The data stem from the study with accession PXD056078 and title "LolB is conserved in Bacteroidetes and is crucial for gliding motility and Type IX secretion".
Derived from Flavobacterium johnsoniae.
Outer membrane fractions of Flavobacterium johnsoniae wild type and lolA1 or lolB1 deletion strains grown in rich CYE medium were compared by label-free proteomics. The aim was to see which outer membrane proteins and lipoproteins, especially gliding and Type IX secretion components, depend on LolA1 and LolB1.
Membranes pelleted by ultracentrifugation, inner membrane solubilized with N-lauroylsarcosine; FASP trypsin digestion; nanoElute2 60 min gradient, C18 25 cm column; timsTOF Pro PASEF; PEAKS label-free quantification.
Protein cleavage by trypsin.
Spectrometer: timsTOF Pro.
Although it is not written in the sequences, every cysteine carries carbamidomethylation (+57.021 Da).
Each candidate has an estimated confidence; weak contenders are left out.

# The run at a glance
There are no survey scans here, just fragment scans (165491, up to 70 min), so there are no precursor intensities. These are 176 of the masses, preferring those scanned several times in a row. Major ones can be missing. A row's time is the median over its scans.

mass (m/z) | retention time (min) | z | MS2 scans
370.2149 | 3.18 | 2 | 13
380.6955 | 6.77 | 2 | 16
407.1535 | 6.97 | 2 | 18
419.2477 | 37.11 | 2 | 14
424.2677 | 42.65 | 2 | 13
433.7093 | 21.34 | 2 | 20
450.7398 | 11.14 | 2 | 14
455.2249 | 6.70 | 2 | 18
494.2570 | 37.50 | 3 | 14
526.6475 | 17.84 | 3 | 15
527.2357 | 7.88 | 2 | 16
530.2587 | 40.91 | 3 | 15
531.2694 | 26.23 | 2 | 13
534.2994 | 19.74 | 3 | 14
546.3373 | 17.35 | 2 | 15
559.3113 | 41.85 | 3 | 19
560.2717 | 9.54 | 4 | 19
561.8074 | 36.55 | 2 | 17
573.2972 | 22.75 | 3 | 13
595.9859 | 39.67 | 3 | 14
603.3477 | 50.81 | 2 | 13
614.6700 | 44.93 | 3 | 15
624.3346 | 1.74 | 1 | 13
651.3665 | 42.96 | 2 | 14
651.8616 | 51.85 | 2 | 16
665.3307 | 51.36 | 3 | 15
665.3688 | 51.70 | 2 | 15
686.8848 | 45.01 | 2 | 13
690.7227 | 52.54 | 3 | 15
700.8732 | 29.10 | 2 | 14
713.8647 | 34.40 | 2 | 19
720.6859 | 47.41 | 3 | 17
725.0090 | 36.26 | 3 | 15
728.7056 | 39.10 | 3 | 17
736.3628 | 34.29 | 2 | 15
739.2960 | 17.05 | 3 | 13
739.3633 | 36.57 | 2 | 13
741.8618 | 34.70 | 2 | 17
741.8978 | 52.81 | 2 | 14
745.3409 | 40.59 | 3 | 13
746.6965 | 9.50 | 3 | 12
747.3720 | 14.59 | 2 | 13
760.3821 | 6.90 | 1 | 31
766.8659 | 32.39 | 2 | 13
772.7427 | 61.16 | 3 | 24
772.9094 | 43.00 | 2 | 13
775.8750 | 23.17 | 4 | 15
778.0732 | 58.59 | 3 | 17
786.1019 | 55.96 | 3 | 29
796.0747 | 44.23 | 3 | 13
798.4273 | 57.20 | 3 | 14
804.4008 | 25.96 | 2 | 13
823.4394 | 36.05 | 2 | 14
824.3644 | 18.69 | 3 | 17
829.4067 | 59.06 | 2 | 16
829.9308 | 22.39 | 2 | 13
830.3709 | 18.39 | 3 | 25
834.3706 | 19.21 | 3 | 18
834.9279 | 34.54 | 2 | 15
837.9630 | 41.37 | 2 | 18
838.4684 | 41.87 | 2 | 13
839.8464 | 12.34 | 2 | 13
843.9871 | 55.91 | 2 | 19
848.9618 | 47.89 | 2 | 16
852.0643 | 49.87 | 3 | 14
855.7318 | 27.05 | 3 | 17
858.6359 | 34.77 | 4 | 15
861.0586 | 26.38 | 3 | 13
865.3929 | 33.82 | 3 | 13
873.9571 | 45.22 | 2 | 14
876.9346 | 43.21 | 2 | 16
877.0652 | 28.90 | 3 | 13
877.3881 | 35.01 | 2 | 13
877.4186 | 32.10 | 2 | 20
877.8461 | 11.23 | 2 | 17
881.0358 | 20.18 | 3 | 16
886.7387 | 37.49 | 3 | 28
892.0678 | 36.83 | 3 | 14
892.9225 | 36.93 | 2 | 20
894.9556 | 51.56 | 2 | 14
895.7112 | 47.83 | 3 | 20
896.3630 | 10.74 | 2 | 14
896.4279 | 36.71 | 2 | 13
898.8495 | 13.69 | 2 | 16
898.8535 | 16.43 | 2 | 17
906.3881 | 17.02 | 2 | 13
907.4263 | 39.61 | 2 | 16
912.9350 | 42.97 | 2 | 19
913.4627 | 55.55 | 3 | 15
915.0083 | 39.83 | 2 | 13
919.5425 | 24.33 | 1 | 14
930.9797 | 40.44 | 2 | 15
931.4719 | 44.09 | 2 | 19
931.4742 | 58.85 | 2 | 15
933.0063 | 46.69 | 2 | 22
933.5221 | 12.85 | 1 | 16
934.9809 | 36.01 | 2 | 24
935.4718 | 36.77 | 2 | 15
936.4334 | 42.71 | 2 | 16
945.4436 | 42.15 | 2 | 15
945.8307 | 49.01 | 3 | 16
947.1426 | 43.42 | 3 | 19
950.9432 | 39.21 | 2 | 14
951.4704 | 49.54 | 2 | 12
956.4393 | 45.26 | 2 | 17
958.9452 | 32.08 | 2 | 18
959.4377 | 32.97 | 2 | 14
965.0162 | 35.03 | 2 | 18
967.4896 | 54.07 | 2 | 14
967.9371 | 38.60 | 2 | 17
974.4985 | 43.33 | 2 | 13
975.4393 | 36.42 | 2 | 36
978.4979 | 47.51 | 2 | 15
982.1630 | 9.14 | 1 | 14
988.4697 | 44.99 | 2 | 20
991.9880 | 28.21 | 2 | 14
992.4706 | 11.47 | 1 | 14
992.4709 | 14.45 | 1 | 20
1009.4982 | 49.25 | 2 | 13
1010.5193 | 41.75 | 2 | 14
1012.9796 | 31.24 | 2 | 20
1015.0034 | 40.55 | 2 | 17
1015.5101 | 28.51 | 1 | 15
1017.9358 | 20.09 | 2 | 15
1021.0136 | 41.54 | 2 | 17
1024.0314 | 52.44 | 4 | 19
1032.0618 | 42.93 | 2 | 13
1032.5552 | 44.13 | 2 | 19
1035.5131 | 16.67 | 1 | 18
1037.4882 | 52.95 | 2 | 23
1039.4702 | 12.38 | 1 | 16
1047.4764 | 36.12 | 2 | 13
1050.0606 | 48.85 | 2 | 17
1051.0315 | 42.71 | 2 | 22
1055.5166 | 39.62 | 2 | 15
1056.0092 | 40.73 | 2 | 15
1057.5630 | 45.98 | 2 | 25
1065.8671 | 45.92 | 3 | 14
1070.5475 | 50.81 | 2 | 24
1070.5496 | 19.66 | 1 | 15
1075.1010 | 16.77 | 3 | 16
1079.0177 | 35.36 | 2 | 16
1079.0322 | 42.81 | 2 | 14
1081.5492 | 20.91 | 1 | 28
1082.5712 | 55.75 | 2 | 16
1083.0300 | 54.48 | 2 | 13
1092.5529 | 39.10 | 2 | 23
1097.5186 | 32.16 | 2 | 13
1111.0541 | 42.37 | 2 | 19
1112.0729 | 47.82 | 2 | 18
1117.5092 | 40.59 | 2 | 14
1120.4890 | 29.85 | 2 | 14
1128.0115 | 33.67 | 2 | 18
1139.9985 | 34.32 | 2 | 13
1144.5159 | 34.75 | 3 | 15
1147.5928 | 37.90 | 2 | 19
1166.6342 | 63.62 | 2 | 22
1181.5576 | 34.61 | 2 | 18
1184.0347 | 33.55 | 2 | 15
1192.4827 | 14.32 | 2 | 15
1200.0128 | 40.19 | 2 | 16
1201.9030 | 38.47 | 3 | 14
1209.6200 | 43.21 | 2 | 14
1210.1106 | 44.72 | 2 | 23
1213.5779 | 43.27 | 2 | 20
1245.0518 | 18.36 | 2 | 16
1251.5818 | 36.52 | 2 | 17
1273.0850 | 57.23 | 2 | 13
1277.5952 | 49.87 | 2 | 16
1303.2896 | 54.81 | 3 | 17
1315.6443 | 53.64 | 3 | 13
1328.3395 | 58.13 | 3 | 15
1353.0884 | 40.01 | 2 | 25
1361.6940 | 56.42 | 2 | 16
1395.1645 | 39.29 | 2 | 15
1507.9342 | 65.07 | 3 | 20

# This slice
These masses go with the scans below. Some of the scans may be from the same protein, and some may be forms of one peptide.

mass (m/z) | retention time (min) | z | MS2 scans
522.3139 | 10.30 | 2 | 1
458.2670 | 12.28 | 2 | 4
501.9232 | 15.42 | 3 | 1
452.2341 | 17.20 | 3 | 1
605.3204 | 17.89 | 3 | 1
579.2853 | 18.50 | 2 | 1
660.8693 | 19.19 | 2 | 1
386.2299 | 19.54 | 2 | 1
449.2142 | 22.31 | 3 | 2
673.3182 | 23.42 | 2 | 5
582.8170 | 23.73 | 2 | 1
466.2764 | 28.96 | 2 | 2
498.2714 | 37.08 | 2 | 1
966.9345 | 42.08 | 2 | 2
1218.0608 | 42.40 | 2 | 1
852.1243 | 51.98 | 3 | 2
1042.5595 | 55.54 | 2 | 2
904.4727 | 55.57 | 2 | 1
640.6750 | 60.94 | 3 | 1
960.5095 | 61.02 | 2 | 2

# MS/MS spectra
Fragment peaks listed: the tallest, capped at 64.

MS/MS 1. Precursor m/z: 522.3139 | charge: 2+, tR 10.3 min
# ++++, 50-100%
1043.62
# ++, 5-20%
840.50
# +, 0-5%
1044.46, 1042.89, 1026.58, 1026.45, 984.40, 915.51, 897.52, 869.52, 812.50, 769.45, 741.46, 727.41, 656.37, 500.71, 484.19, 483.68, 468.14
Hits:
  KRIEEIAGK - confident, 99%
From: Replicative DNA helicase (SAMN05444388_10320, A0A1M7E2D5)
Peak annotations: 656.37 is b5, 741.46 is a6, 769.45 is b6, 812.50 is a7, 840.50 is b7, 869.52 is a8, 897.52 is b8, 915.51 is y8, 1043.62 is precursor

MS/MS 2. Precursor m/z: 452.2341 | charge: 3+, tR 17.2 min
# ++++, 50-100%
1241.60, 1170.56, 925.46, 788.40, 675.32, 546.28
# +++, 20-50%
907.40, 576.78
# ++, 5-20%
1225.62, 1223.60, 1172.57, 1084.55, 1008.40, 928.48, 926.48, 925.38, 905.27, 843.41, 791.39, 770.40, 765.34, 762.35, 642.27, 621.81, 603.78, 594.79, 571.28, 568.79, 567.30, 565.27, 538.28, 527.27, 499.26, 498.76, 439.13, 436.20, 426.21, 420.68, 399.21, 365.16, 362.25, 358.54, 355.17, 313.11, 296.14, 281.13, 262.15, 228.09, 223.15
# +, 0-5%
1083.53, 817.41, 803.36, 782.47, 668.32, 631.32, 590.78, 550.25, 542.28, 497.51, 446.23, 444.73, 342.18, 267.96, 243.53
Hits:
  IASSAHIEFHSR - confident, 99%
From: Replicative DNA helicase (SAMN05444388_10320, A0A1M7E2D5)
Peak annotations: 262.15 is y2, 296.14 is int SAH, 399.21 is y3, 446.23 is precursor-18(3+), 498.76 is y8(2+), 527.27 is int HIEF, 538.28 is b10-18(2+), 542.28 is y9(2+), 546.28 is y4, 567.30 is b6, 576.78 is y10-18(2+), 590.78 is b11(2+), 675.32 is y5, 770.40 is y6-18, 788.40 is y6, 791.39 is b8-18, 925.46 is y7, 1083.53 is y9, 1170.56 is y10, 1223.60 is y11-18, 1241.60 is y11

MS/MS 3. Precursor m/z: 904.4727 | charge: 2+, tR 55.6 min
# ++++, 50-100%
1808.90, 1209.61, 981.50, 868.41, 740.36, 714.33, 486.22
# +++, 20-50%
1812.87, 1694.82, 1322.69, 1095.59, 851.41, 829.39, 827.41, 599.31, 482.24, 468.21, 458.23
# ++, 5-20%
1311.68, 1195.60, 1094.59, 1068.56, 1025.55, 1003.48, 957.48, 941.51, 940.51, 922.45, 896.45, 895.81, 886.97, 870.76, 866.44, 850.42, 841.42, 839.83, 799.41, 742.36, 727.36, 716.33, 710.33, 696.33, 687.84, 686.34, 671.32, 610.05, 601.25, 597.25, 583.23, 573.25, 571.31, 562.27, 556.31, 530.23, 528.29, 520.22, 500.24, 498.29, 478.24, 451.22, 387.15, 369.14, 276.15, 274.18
Hits:
  GVDDVIDILQPDAFYK - fairly confident, 90%
From: Replicative DNA helicase (SAMN05444388_10320, A0A1M7E2D5)
Peak annotations: 369.14 is b4-18, 387.15 is b4, 468.21 is b5-18, 482.24 is y8-18(2+), 486.22 is b5, 528.29 is y4, 571.31 is a6, 599.31 is b6, 686.34 is a7, 696.33 is b7-18, 714.33 is b7, 740.36 is y6, 827.41 is b8, 850.42 is y7-18, 851.41 is y7-17, 868.41 is y7, 940.51 is b9, 941.51 is b9 isotope, 981.50 is y8, 1068.56 is b10, 1094.59 is y9, 1209.61 is y10, 1322.69 is y11

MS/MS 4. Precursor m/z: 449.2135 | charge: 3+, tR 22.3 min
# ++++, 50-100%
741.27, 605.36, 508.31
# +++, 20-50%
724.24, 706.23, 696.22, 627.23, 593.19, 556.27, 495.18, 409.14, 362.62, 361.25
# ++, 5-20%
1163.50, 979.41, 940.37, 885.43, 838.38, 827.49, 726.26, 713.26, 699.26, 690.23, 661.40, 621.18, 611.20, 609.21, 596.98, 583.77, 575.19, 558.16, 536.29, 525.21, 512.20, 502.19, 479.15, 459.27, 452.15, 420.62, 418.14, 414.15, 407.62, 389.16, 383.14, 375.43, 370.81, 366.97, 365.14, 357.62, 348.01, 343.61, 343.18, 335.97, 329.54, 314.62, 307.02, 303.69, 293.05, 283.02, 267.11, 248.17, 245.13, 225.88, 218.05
Hits:
  MNHEDNPFITK - confident, 99%
From: Replicative DNA helicase (SAMN05444388_10320, A0A1M7E2D5)
Peak annotations: 248.17 is y2, 361.25 is y3, 362.62 is b6-17(2+), 365.14 is b3-18, 383.14 is b3, 459.27 is int PFIT, 495.18 is b4-17, 508.31 is y4, 512.20 is b4, 605.36 is y5, 609.21 is b5-18, 627.23 is b5, 724.24 is b6-17, 741.27 is b6

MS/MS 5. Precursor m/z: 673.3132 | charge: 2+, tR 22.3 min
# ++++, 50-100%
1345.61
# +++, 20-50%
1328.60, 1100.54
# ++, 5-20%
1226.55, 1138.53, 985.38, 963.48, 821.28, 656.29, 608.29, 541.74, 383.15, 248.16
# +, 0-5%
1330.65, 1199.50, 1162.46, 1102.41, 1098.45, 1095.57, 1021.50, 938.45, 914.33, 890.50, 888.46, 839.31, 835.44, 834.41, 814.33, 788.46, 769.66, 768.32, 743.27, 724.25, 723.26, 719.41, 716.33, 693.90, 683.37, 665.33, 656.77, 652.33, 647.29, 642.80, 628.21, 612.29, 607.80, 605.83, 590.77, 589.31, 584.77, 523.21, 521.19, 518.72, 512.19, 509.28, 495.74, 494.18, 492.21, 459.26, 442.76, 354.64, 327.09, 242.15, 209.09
Same neutral mass as scan 4, in a different charge state and at about the same time. Recurring here: scan 4's b3, b4 and y2.
Hits:
  MNHEDNPFITK - confident, 99%
From: Replicative DNA helicase (SAMN05444388_10320, A0A1M7E2D5)
Peak annotations: 248.16 is y2, 383.15 is b3, 459.26 is int PFIT, 494.18 is b4-18, 512.19 is b4, 607.80 is y10(2+), 719.41 is y6, 723.26 is b6-18, 724.25 is b6-17, 821.28 is b7-17, 963.48 is y8, 985.38 is b8, 1098.45 is b9, 1100.54 is y9, 1199.50 is b10, 1345.61 is precursor

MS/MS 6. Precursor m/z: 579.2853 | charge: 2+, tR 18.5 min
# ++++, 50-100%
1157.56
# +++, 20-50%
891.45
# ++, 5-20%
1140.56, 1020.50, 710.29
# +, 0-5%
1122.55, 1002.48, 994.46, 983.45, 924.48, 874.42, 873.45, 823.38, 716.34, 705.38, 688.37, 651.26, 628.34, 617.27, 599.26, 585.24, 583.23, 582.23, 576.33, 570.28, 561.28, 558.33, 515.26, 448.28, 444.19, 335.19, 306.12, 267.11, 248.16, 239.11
Hits:
  HEWEQLSTK - confident, 99%
From: Replicative DNA helicase (SAMN05444388_10320, A0A1M7E2D5)
Peak annotations: 248.16 is y2, 267.11 is b2, 335.19 is y3, 444.19 is int WEQ, 448.28 is y4, 558.33 is y5-18, 570.28 is precursor-18(2+), 576.33 is y5, 582.23 is b4, 705.38 is y6, 710.29 is b5, 823.38 is b6, 873.45 is y7-18, 874.42 is y7-17, 891.45 is y7, 1002.48 is y8-18, 1020.50 is y8, 1157.56 is precursor

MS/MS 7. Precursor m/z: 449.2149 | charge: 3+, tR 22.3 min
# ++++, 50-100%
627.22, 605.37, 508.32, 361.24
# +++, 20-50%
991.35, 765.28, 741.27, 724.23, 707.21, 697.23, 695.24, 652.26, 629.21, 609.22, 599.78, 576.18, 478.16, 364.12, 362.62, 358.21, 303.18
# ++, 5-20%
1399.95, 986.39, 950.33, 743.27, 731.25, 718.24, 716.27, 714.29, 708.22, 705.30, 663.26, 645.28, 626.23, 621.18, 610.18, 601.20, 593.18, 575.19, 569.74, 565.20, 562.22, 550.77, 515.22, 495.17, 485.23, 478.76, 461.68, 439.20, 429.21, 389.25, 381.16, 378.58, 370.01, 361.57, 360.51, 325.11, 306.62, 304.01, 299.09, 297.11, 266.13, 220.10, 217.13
Same precursor as scan 4 and at about the same time. The peaks in common include that scan's b5, b6, y3, y4 and y5.
Hits:
  MNHEDNPFITK - confident, 99%
From: Replicative DNA helicase (SAMN05444388_10320, A0A1M7E2D5)
Peak annotations: 303.18 is y5(2+), 358.21 is int PFI, 361.24 is y3, 362.62 is b6-17(2+), 495.17 is b4-17, 508.32 is y4, 550.77 is y9(2+), 605.37 is y5, 610.18 is b5-17, 627.22 is b5, 724.23 is b6-17, 741.27 is b6

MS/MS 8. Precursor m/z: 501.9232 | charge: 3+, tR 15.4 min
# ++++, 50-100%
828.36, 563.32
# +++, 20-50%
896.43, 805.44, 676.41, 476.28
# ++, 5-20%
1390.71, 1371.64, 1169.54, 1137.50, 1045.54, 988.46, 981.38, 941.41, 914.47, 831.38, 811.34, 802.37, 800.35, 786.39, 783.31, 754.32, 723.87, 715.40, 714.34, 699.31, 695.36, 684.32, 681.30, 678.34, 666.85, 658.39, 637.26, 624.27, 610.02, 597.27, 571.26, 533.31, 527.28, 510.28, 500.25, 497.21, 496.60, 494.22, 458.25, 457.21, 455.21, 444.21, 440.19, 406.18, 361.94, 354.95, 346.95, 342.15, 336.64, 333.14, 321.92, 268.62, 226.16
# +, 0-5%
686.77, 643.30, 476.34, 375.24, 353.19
Hits:
  GGGNREQEISTISR - confident, 99%
From: Replicative DNA helicase (SAMN05444388_10320, A0A1M7E2D5)
Peak annotations: 375.24 is y3, 406.18 is b8-17(2+), 457.21 is int GNRE, 458.25 is y8-18(2+), 476.28 is y4, 563.32 is y5, 571.26 is b6, 658.39 is y6-18, 666.85 is y11(2+), 676.41 is y6, 681.30 is b7-18, 695.36 is y12(2+), 699.31 is b7, 723.87 is y13(2+), 805.44 is y7, 811.34 is b8-17, 828.36 is b8

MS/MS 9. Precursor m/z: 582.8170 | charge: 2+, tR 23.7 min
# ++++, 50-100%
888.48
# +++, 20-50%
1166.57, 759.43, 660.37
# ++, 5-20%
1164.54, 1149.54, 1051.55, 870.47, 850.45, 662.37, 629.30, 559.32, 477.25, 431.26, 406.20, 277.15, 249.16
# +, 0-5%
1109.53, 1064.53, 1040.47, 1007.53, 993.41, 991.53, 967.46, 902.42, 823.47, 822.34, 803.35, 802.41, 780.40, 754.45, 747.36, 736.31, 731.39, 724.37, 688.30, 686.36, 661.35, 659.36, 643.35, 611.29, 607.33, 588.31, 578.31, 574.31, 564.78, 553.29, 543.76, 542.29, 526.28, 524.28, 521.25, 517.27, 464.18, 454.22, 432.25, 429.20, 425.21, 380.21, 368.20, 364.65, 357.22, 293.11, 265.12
Hits:
  LYEVTQGNIK - confident, 99%
From: Replicative DNA helicase (SAMN05444388_10320, A0A1M7E2D5)
Peak annotations: 249.16 is a2, 265.12 is int YE-28, 277.15 is b2, 293.11 is int YE, 357.22 is y3-17, 380.21 is y7(2+), 406.20 is b3, 431.26 is y4, 517.27 is y9-18(2+), 526.28 is y9(2+), 542.29 is y5-17, 559.32 is y5, 574.31 is precursor-17(2+), 588.31 is b5-18, 643.35 is y6-17, 660.37 is y6, 759.43 is y7, 870.47 is y8-18, 888.48 is y8, 1051.55 is y9

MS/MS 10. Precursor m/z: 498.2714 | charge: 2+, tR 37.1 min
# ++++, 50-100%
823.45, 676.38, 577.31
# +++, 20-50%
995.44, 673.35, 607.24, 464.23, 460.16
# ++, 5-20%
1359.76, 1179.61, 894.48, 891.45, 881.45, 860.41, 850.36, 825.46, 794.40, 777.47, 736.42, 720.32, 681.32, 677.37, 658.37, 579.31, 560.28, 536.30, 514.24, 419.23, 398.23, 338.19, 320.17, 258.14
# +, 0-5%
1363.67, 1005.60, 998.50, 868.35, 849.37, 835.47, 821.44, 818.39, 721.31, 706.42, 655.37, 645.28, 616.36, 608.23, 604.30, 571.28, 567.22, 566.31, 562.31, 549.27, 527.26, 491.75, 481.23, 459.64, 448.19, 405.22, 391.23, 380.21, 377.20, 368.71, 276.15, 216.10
Hits:
  TAFVLSMAR - confident, 99%
From: Replicative DNA helicase (SAMN05444388_10320, A0A1M7E2D5)
Peak annotations: 377.20 is y3, 391.23 is a4, 419.23 is b4, 464.23 is y4, 560.28 is y5-17, 577.31 is y5, 658.37 is y6-18, 676.38 is y6, 823.45 is y7, 894.48 is y8

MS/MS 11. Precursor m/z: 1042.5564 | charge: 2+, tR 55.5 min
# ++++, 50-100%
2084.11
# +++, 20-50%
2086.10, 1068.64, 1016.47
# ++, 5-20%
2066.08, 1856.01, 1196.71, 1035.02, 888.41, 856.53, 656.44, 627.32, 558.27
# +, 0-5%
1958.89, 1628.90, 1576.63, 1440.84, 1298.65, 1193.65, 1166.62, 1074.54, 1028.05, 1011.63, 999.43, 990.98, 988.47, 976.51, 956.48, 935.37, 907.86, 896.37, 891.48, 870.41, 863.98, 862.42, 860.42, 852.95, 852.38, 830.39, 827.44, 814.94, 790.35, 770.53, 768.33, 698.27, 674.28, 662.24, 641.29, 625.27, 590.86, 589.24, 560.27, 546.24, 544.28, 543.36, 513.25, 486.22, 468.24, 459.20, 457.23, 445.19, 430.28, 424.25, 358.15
Hits:
  LDEVTSGWQPSDLIIIAAR - confident, 99%
From: Replicative DNA helicase (SAMN05444388_10320, A0A1M7E2D5)
Peak annotations: 358.15 is b3, 430.28 is y4, 445.19 is int DEVT, 457.23 is b4, 459.20 is int SGWQ, 543.36 is y5, 558.27 is b5, 656.44 is y6, 860.42 is a8, 863.98 is y16(2+), 870.41 is b8-18, 888.41 is b8, 988.47 is a9, 999.43 is b9-17, 1016.47 is b9, 1068.64 is y10, 1196.71 is y11, 1856.01 is y17, 2084.11 is precursor

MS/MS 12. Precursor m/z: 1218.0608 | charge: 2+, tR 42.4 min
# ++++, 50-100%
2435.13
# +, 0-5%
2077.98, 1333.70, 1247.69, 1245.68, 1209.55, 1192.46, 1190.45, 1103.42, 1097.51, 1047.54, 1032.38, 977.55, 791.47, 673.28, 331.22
Hits:
  IEEWDDDEASPTAGQAEFIIAK - tentative, 60%
  something else - tentative, 40%
From: Replicative DNA helicase (SAMN05444388_10320, A0A1M7E2D5), if the peptide is right
Peak annotations: 673.28 is b5, 791.47 is y7, 1032.38 is b8, 1103.42 is b9, 1190.45 is b10, 1209.55 is precursor-17(2+), 1245.68 is y12, 2435.13 is precursor

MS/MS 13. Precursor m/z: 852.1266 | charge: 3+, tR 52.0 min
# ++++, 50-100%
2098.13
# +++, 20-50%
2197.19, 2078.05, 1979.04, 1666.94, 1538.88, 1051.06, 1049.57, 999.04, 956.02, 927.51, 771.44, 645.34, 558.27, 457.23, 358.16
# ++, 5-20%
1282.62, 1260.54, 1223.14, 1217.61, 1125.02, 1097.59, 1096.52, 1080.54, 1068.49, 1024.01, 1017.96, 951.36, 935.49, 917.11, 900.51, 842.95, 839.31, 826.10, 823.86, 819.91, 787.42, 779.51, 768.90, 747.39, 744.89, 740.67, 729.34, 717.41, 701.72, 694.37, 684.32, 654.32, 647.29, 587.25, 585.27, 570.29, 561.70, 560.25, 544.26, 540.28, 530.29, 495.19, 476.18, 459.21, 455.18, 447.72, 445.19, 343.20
Relative to scan 11, this peptide measures about 470.26 Da heavier. Shared peaks include that scan's b3, b4 and b5. Shifted by that mass: that scan's y10 to 1538.88 (y15 here), y11 to 1666.94 (y16 here).
Hits:
  LDEVTSGWQPSDLIIIAARPGMGK - fairly confident, 90%
From: Replicative DNA helicase (SAMN05444388_10320, A0A1M7E2D5)
Peak annotations: 358.16 is b3, 445.19 is int DEVT, 457.23 is b4, 540.28 is b5-18, 558.27 is b5, 645.34 is y6, 684.32 is b7-18, 787.42 is y8, 900.51 is y9, 999.04 is y19(2+), 1049.57 is y20(2+), 1538.88 is y15, 1666.94 is y16, 1979.04 is y19-18, 2098.13 is y20, 2197.19 is y21

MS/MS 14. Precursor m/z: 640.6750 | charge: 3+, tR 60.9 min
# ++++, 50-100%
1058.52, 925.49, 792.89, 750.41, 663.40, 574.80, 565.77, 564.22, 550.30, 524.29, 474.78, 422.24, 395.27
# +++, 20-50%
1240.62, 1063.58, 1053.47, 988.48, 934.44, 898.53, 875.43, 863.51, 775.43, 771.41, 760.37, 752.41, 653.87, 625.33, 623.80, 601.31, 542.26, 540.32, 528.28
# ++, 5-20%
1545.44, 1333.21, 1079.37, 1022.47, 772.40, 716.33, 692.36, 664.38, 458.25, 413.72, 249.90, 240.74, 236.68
Hits:
  APLFIDDTPSLSIFDLR - fairly confident, 90%
From: Replicative DNA helicase (SAMN05444388_10320, A0A1M7E2D5)
Peak annotations: 524.29 is y9(2+), 550.30 is y4, 663.40 is y5, 750.41 is y6, 772.40 is b7, 863.51 is y7

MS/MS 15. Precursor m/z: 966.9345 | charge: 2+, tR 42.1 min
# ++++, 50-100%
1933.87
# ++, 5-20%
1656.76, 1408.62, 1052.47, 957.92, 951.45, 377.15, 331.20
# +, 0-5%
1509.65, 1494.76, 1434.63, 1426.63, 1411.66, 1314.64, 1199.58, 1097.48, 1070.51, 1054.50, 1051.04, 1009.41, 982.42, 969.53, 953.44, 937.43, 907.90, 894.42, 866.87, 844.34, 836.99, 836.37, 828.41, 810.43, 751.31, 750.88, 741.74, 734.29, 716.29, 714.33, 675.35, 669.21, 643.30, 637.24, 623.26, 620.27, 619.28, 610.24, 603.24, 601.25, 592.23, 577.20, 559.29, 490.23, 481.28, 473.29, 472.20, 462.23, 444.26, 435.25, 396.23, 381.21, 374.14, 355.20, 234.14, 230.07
Hits:
  FDNLEDFTGGYDDLPSK - confident, 99%
From: Replicative DNA helicase (SAMN05444388_10320, A0A1M7E2D5)
Peak annotations: 234.14 is y2, 331.20 is y3, 377.15 is b3, 472.20 is int DNLE, 490.23 is b4, 601.25 is b5-18, 619.28 is b5, 716.29 is b6-18, 734.29 is b6, 894.42 is y8, 951.45 is y9, 957.92 is precursor-18(2+), 982.42 is b8, 1052.47 is y10, 1199.58 is y11

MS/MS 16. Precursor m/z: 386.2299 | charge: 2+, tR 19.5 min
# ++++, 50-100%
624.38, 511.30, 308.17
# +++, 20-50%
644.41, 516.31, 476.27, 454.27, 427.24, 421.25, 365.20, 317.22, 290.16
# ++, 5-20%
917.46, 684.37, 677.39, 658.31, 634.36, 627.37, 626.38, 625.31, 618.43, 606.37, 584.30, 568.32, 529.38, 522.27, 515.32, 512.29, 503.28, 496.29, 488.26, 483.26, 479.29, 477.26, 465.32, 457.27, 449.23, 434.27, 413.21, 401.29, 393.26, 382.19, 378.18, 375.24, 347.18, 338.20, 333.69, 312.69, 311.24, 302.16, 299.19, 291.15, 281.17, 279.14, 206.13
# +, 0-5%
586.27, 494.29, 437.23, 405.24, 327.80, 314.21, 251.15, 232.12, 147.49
Hits:
  FLGHLGK - confident, 98%
From: Replicative DNA helicase (SAMN05444388_10320, A0A1M7E2D5)
Peak annotations: 312.69 is y6(2+), 317.22 is y3, 437.23 is b4-18, 454.27 is y4, 511.30 is y5, 568.32 is b5, 624.38 is y6

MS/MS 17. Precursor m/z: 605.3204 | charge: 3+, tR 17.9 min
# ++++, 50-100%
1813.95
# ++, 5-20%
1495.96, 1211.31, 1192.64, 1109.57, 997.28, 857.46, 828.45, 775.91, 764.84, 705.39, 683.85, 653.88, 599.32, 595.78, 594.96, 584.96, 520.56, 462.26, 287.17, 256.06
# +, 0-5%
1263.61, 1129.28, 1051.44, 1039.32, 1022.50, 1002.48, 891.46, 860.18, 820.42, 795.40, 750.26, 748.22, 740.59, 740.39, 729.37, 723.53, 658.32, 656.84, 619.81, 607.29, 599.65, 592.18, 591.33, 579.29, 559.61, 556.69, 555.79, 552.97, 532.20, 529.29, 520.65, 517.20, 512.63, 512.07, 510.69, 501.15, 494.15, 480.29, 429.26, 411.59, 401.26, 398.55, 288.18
Hits:
  TGKLEKHEWEQLSTK - confident, 99%
From: Replicative DNA helicase (SAMN05444388_10320, A0A1M7E2D5)
Peak annotations: 287.17 is b3, 462.26 is b8(2+), 529.29 is b5, 579.29 is y9(2+), 599.32 is precursor-18(3+), 599.65 is precursor-17(3+), 619.81 is b10(2+), 683.85 is b11(2+), 705.39 is y6, 740.39 is b12(2+), 828.45 is y13(2+), 891.46 is y7, 1002.48 is y8-18, 1109.57 is b9, 1813.95 is precursor

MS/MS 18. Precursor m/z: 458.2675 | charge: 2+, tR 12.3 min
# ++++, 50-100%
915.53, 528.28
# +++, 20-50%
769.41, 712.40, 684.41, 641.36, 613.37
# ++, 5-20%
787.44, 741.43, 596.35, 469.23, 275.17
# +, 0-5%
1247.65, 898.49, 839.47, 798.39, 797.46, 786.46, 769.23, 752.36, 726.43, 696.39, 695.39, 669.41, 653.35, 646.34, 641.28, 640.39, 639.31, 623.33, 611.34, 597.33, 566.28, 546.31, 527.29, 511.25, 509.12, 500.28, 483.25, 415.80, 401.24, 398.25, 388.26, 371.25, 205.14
Against scan 1, this peptide measures about 128.09 Da lighter. Moved by the same mass: that scan's b5 to 528.28 (b4 here), b6 to 641.36 (b5 here), b7 to 712.40 (b6 here), b8 to 769.41 (b7 here).
Hits:
  RIEEIAGK - leaning, 75%
  something else - doubtful, 25%
From: Replicative DNA helicase (SAMN05444388_10320, A0A1M7E2D5), if the peptide is right
Peak annotations: 275.17 is y3, 371.25 is a3, 388.26 is y4, 500.28 is a4, 511.25 is b4-17, 528.28 is b4, 613.37 is a5, 641.36 is b5, 646.34 is y6, 684.41 is a6, 695.39 is b6-17, 712.40 is b6, 741.43 is y7-18, 769.41 is b7, 915.53 is precursor

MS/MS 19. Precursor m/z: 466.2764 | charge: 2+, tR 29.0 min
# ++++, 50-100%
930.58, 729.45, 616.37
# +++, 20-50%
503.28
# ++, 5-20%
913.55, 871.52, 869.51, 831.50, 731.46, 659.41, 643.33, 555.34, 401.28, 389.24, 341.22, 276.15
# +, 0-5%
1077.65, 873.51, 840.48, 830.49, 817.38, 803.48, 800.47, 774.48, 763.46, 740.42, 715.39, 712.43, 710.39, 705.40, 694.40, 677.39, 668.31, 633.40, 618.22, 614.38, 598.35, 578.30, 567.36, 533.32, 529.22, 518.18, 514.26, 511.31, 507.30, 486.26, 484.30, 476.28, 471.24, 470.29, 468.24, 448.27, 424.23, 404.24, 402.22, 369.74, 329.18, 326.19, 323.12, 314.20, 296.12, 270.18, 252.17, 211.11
Hits:
  TTIINLEK - confident, 99%
From: Replicative DNA helicase (SAMN05444388_10320, A0A1M7E2D5)
Peak annotations: 276.15 is y2, 341.22 is int IIN, 389.24 is y3, 486.26 is y4-17, 503.28 is y4, 598.35 is y5-18, 616.37 is y5, 712.43 is y6-17, 729.45 is y6, 830.49 is y7

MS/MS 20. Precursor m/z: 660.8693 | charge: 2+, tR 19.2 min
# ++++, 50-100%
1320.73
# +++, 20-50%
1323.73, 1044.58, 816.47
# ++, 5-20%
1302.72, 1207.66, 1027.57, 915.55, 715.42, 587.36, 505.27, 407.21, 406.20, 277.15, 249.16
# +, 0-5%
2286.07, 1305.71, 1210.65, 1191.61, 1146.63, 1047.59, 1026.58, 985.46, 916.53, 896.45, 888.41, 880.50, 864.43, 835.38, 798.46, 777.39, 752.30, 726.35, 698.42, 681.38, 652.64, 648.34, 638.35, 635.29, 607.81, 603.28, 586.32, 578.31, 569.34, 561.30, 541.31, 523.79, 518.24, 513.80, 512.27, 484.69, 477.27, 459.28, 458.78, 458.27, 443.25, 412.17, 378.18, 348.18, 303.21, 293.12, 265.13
Against scan 9, the neutral mass is about 156.10 Da heavier. Shared peaks include scan 9's b2 and b3. Moved by the same mass, divided by the ion's charge: that scan's y4 to 587.36 (y5 here), y5 to 715.42 (y6 here), y6 to 816.47 (y7 here), y7 to 915.55 (y8 here), y7(2+) to 458.27 (y8(2+) here).
Hits:
  LYEVTQGNIKR - confident, 99%
From: Replicative DNA helicase (SAMN05444388_10320, A0A1M7E2D5)
Peak annotations: 249.16 is a2, 277.15 is b2, 303.21 is y2, 406.20 is b3, 458.27 is y8(2+), 477.27 is a4, 505.27 is b4, 587.36 is y5, 715.42 is y6, 798.46 is y7-18, 816.47 is y7, 888.41 is b8-17, 915.55 is y8, 1026.58 is y9-18, 1027.57 is y9-17, 1044.58 is y9, 1146.63 is b10, 1207.66 is y10, 1320.73 is precursor

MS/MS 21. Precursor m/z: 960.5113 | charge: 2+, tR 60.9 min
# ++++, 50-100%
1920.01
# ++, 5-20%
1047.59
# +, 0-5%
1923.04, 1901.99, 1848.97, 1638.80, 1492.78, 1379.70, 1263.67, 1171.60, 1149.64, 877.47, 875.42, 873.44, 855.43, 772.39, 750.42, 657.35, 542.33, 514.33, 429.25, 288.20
Hits:
  APLFIDDTPSLSIFDLR - confident, 99%
From: Replicative DNA helicase (SAMN05444388_10320, A0A1M7E2D5)
Peak annotations: 288.20 is y2, 429.25 is b4, 542.33 is b5, 750.42 is y6, 772.39 is b7, 855.43 is b8-18, 873.44 is b8, 1047.59 is y9, 1263.67 is y11, 1848.97 is y16, 1920.01 is precursor

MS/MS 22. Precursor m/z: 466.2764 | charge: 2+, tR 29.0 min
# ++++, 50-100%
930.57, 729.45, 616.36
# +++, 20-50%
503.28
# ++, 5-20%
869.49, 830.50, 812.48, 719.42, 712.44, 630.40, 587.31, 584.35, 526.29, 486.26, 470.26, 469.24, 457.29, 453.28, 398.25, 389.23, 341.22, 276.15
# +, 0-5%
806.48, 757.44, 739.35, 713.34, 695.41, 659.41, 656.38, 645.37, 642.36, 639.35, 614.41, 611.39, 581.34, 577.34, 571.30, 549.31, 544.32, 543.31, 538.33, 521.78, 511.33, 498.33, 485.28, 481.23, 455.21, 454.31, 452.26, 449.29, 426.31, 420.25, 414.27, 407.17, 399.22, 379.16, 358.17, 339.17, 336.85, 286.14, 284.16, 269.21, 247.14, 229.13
The same precursor as scan 19 and at about the same time. Shared peaks include that scan's y2, y4, y5, y6 and y7.
Hits:
  TTIINLEK - confident, 99%
From: Replicative DNA helicase (SAMN05444388_10320, A0A1M7E2D5)
Peak annotations: 276.15 is y2, 341.22 is int IIN, 470.26 is int INLE, 485.28 is y4-18, 486.26 is y4-17, 503.28 is y4, 526.29 is b5-17, 543.31 is b5, 616.36 is y5, 729.45 is y6, 812.48 is y7-18, 830.50 is y7

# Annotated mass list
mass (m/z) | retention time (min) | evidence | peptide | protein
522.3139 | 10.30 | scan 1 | KRIEEIAGK | Replicative DNA helicase (A0A1M7E2D5)
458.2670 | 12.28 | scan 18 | RIEEIAGK (uncertain) | Replicative DNA helicase (A0A1M7E2D5), if the peptide is right
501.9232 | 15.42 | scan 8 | GGGNREQEISTISR | Replicative DNA helicase (A0A1M7E2D5)
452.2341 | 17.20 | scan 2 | IASSAHIEFHSR | Replicative DNA helicase (A0A1M7E2D5)
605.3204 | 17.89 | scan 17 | TGKLEKHEWEQLSTK | Replicative DNA helicase (A0A1M7E2D5)
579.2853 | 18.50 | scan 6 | HEWEQLSTK | Replicative DNA helicase (A0A1M7E2D5)
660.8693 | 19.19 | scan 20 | LYEVTQGNIKR | Replicative DNA helicase (A0A1M7E2D5)
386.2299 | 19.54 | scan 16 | FLGHLGK | Replicative DNA helicase (A0A1M7E2D5)
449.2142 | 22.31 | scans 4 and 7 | MNHEDNPFITK | Replicative DNA helicase (A0A1M7E2D5)
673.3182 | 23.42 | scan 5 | MNHEDNPFITK | Replicative DNA helicase (A0A1M7E2D5)
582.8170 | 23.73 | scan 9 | LYEVTQGNIK | Replicative DNA helicase (A0A1M7E2D5)
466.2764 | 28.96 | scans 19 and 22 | TTIINLEK | Replicative DNA helicase (A0A1M7E2D5)
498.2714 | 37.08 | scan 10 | TAFVLSMAR | Replicative DNA helicase (A0A1M7E2D5)
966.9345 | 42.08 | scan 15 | FDNLEDFTGGYDDLPSK | Replicative DNA helicase (A0A1M7E2D5)
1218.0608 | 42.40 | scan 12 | IEEWDDDEASPTAGQAEFIIAK (uncertain) | Replicative DNA helicase (A0A1M7E2D5), if the peptide is right
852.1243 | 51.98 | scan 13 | LDEVTSGWQPSDLIIIAARPGMGK | Replicative DNA helicase (A0A1M7E2D5)
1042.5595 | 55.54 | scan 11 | LDEVTSGWQPSDLIIIAAR | Replicative DNA helicase (A0A1M7E2D5)
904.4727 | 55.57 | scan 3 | GVDDVIDILQPDAFYK | Replicative DNA helicase (A0A1M7E2D5)
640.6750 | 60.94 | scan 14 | APLFIDDTPSLSIFDLR | Replicative DNA helicase (A0A1M7E2D5)
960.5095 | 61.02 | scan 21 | APLFIDDTPSLSIFDLR | Replicative DNA helicase (A0A1M7E2D5)

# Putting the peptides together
- Scans 1, 2, 3, 4, 5, 6, 7, 8, 9, 10, 11, 13, 14, 15, 16, 17, 19, 20, 21 and 22: 16 peptides of Replicative DNA helicase (SAMN05444388_10320, A0A1M7E2D5). These scans cover residues 15-22, 46-61, 112-123, 163-173, 187-195, 208-240, 280-294, 301-317, 348-361 and 456-490 of its 514 residues. Scans 12 and 18 may belong here too.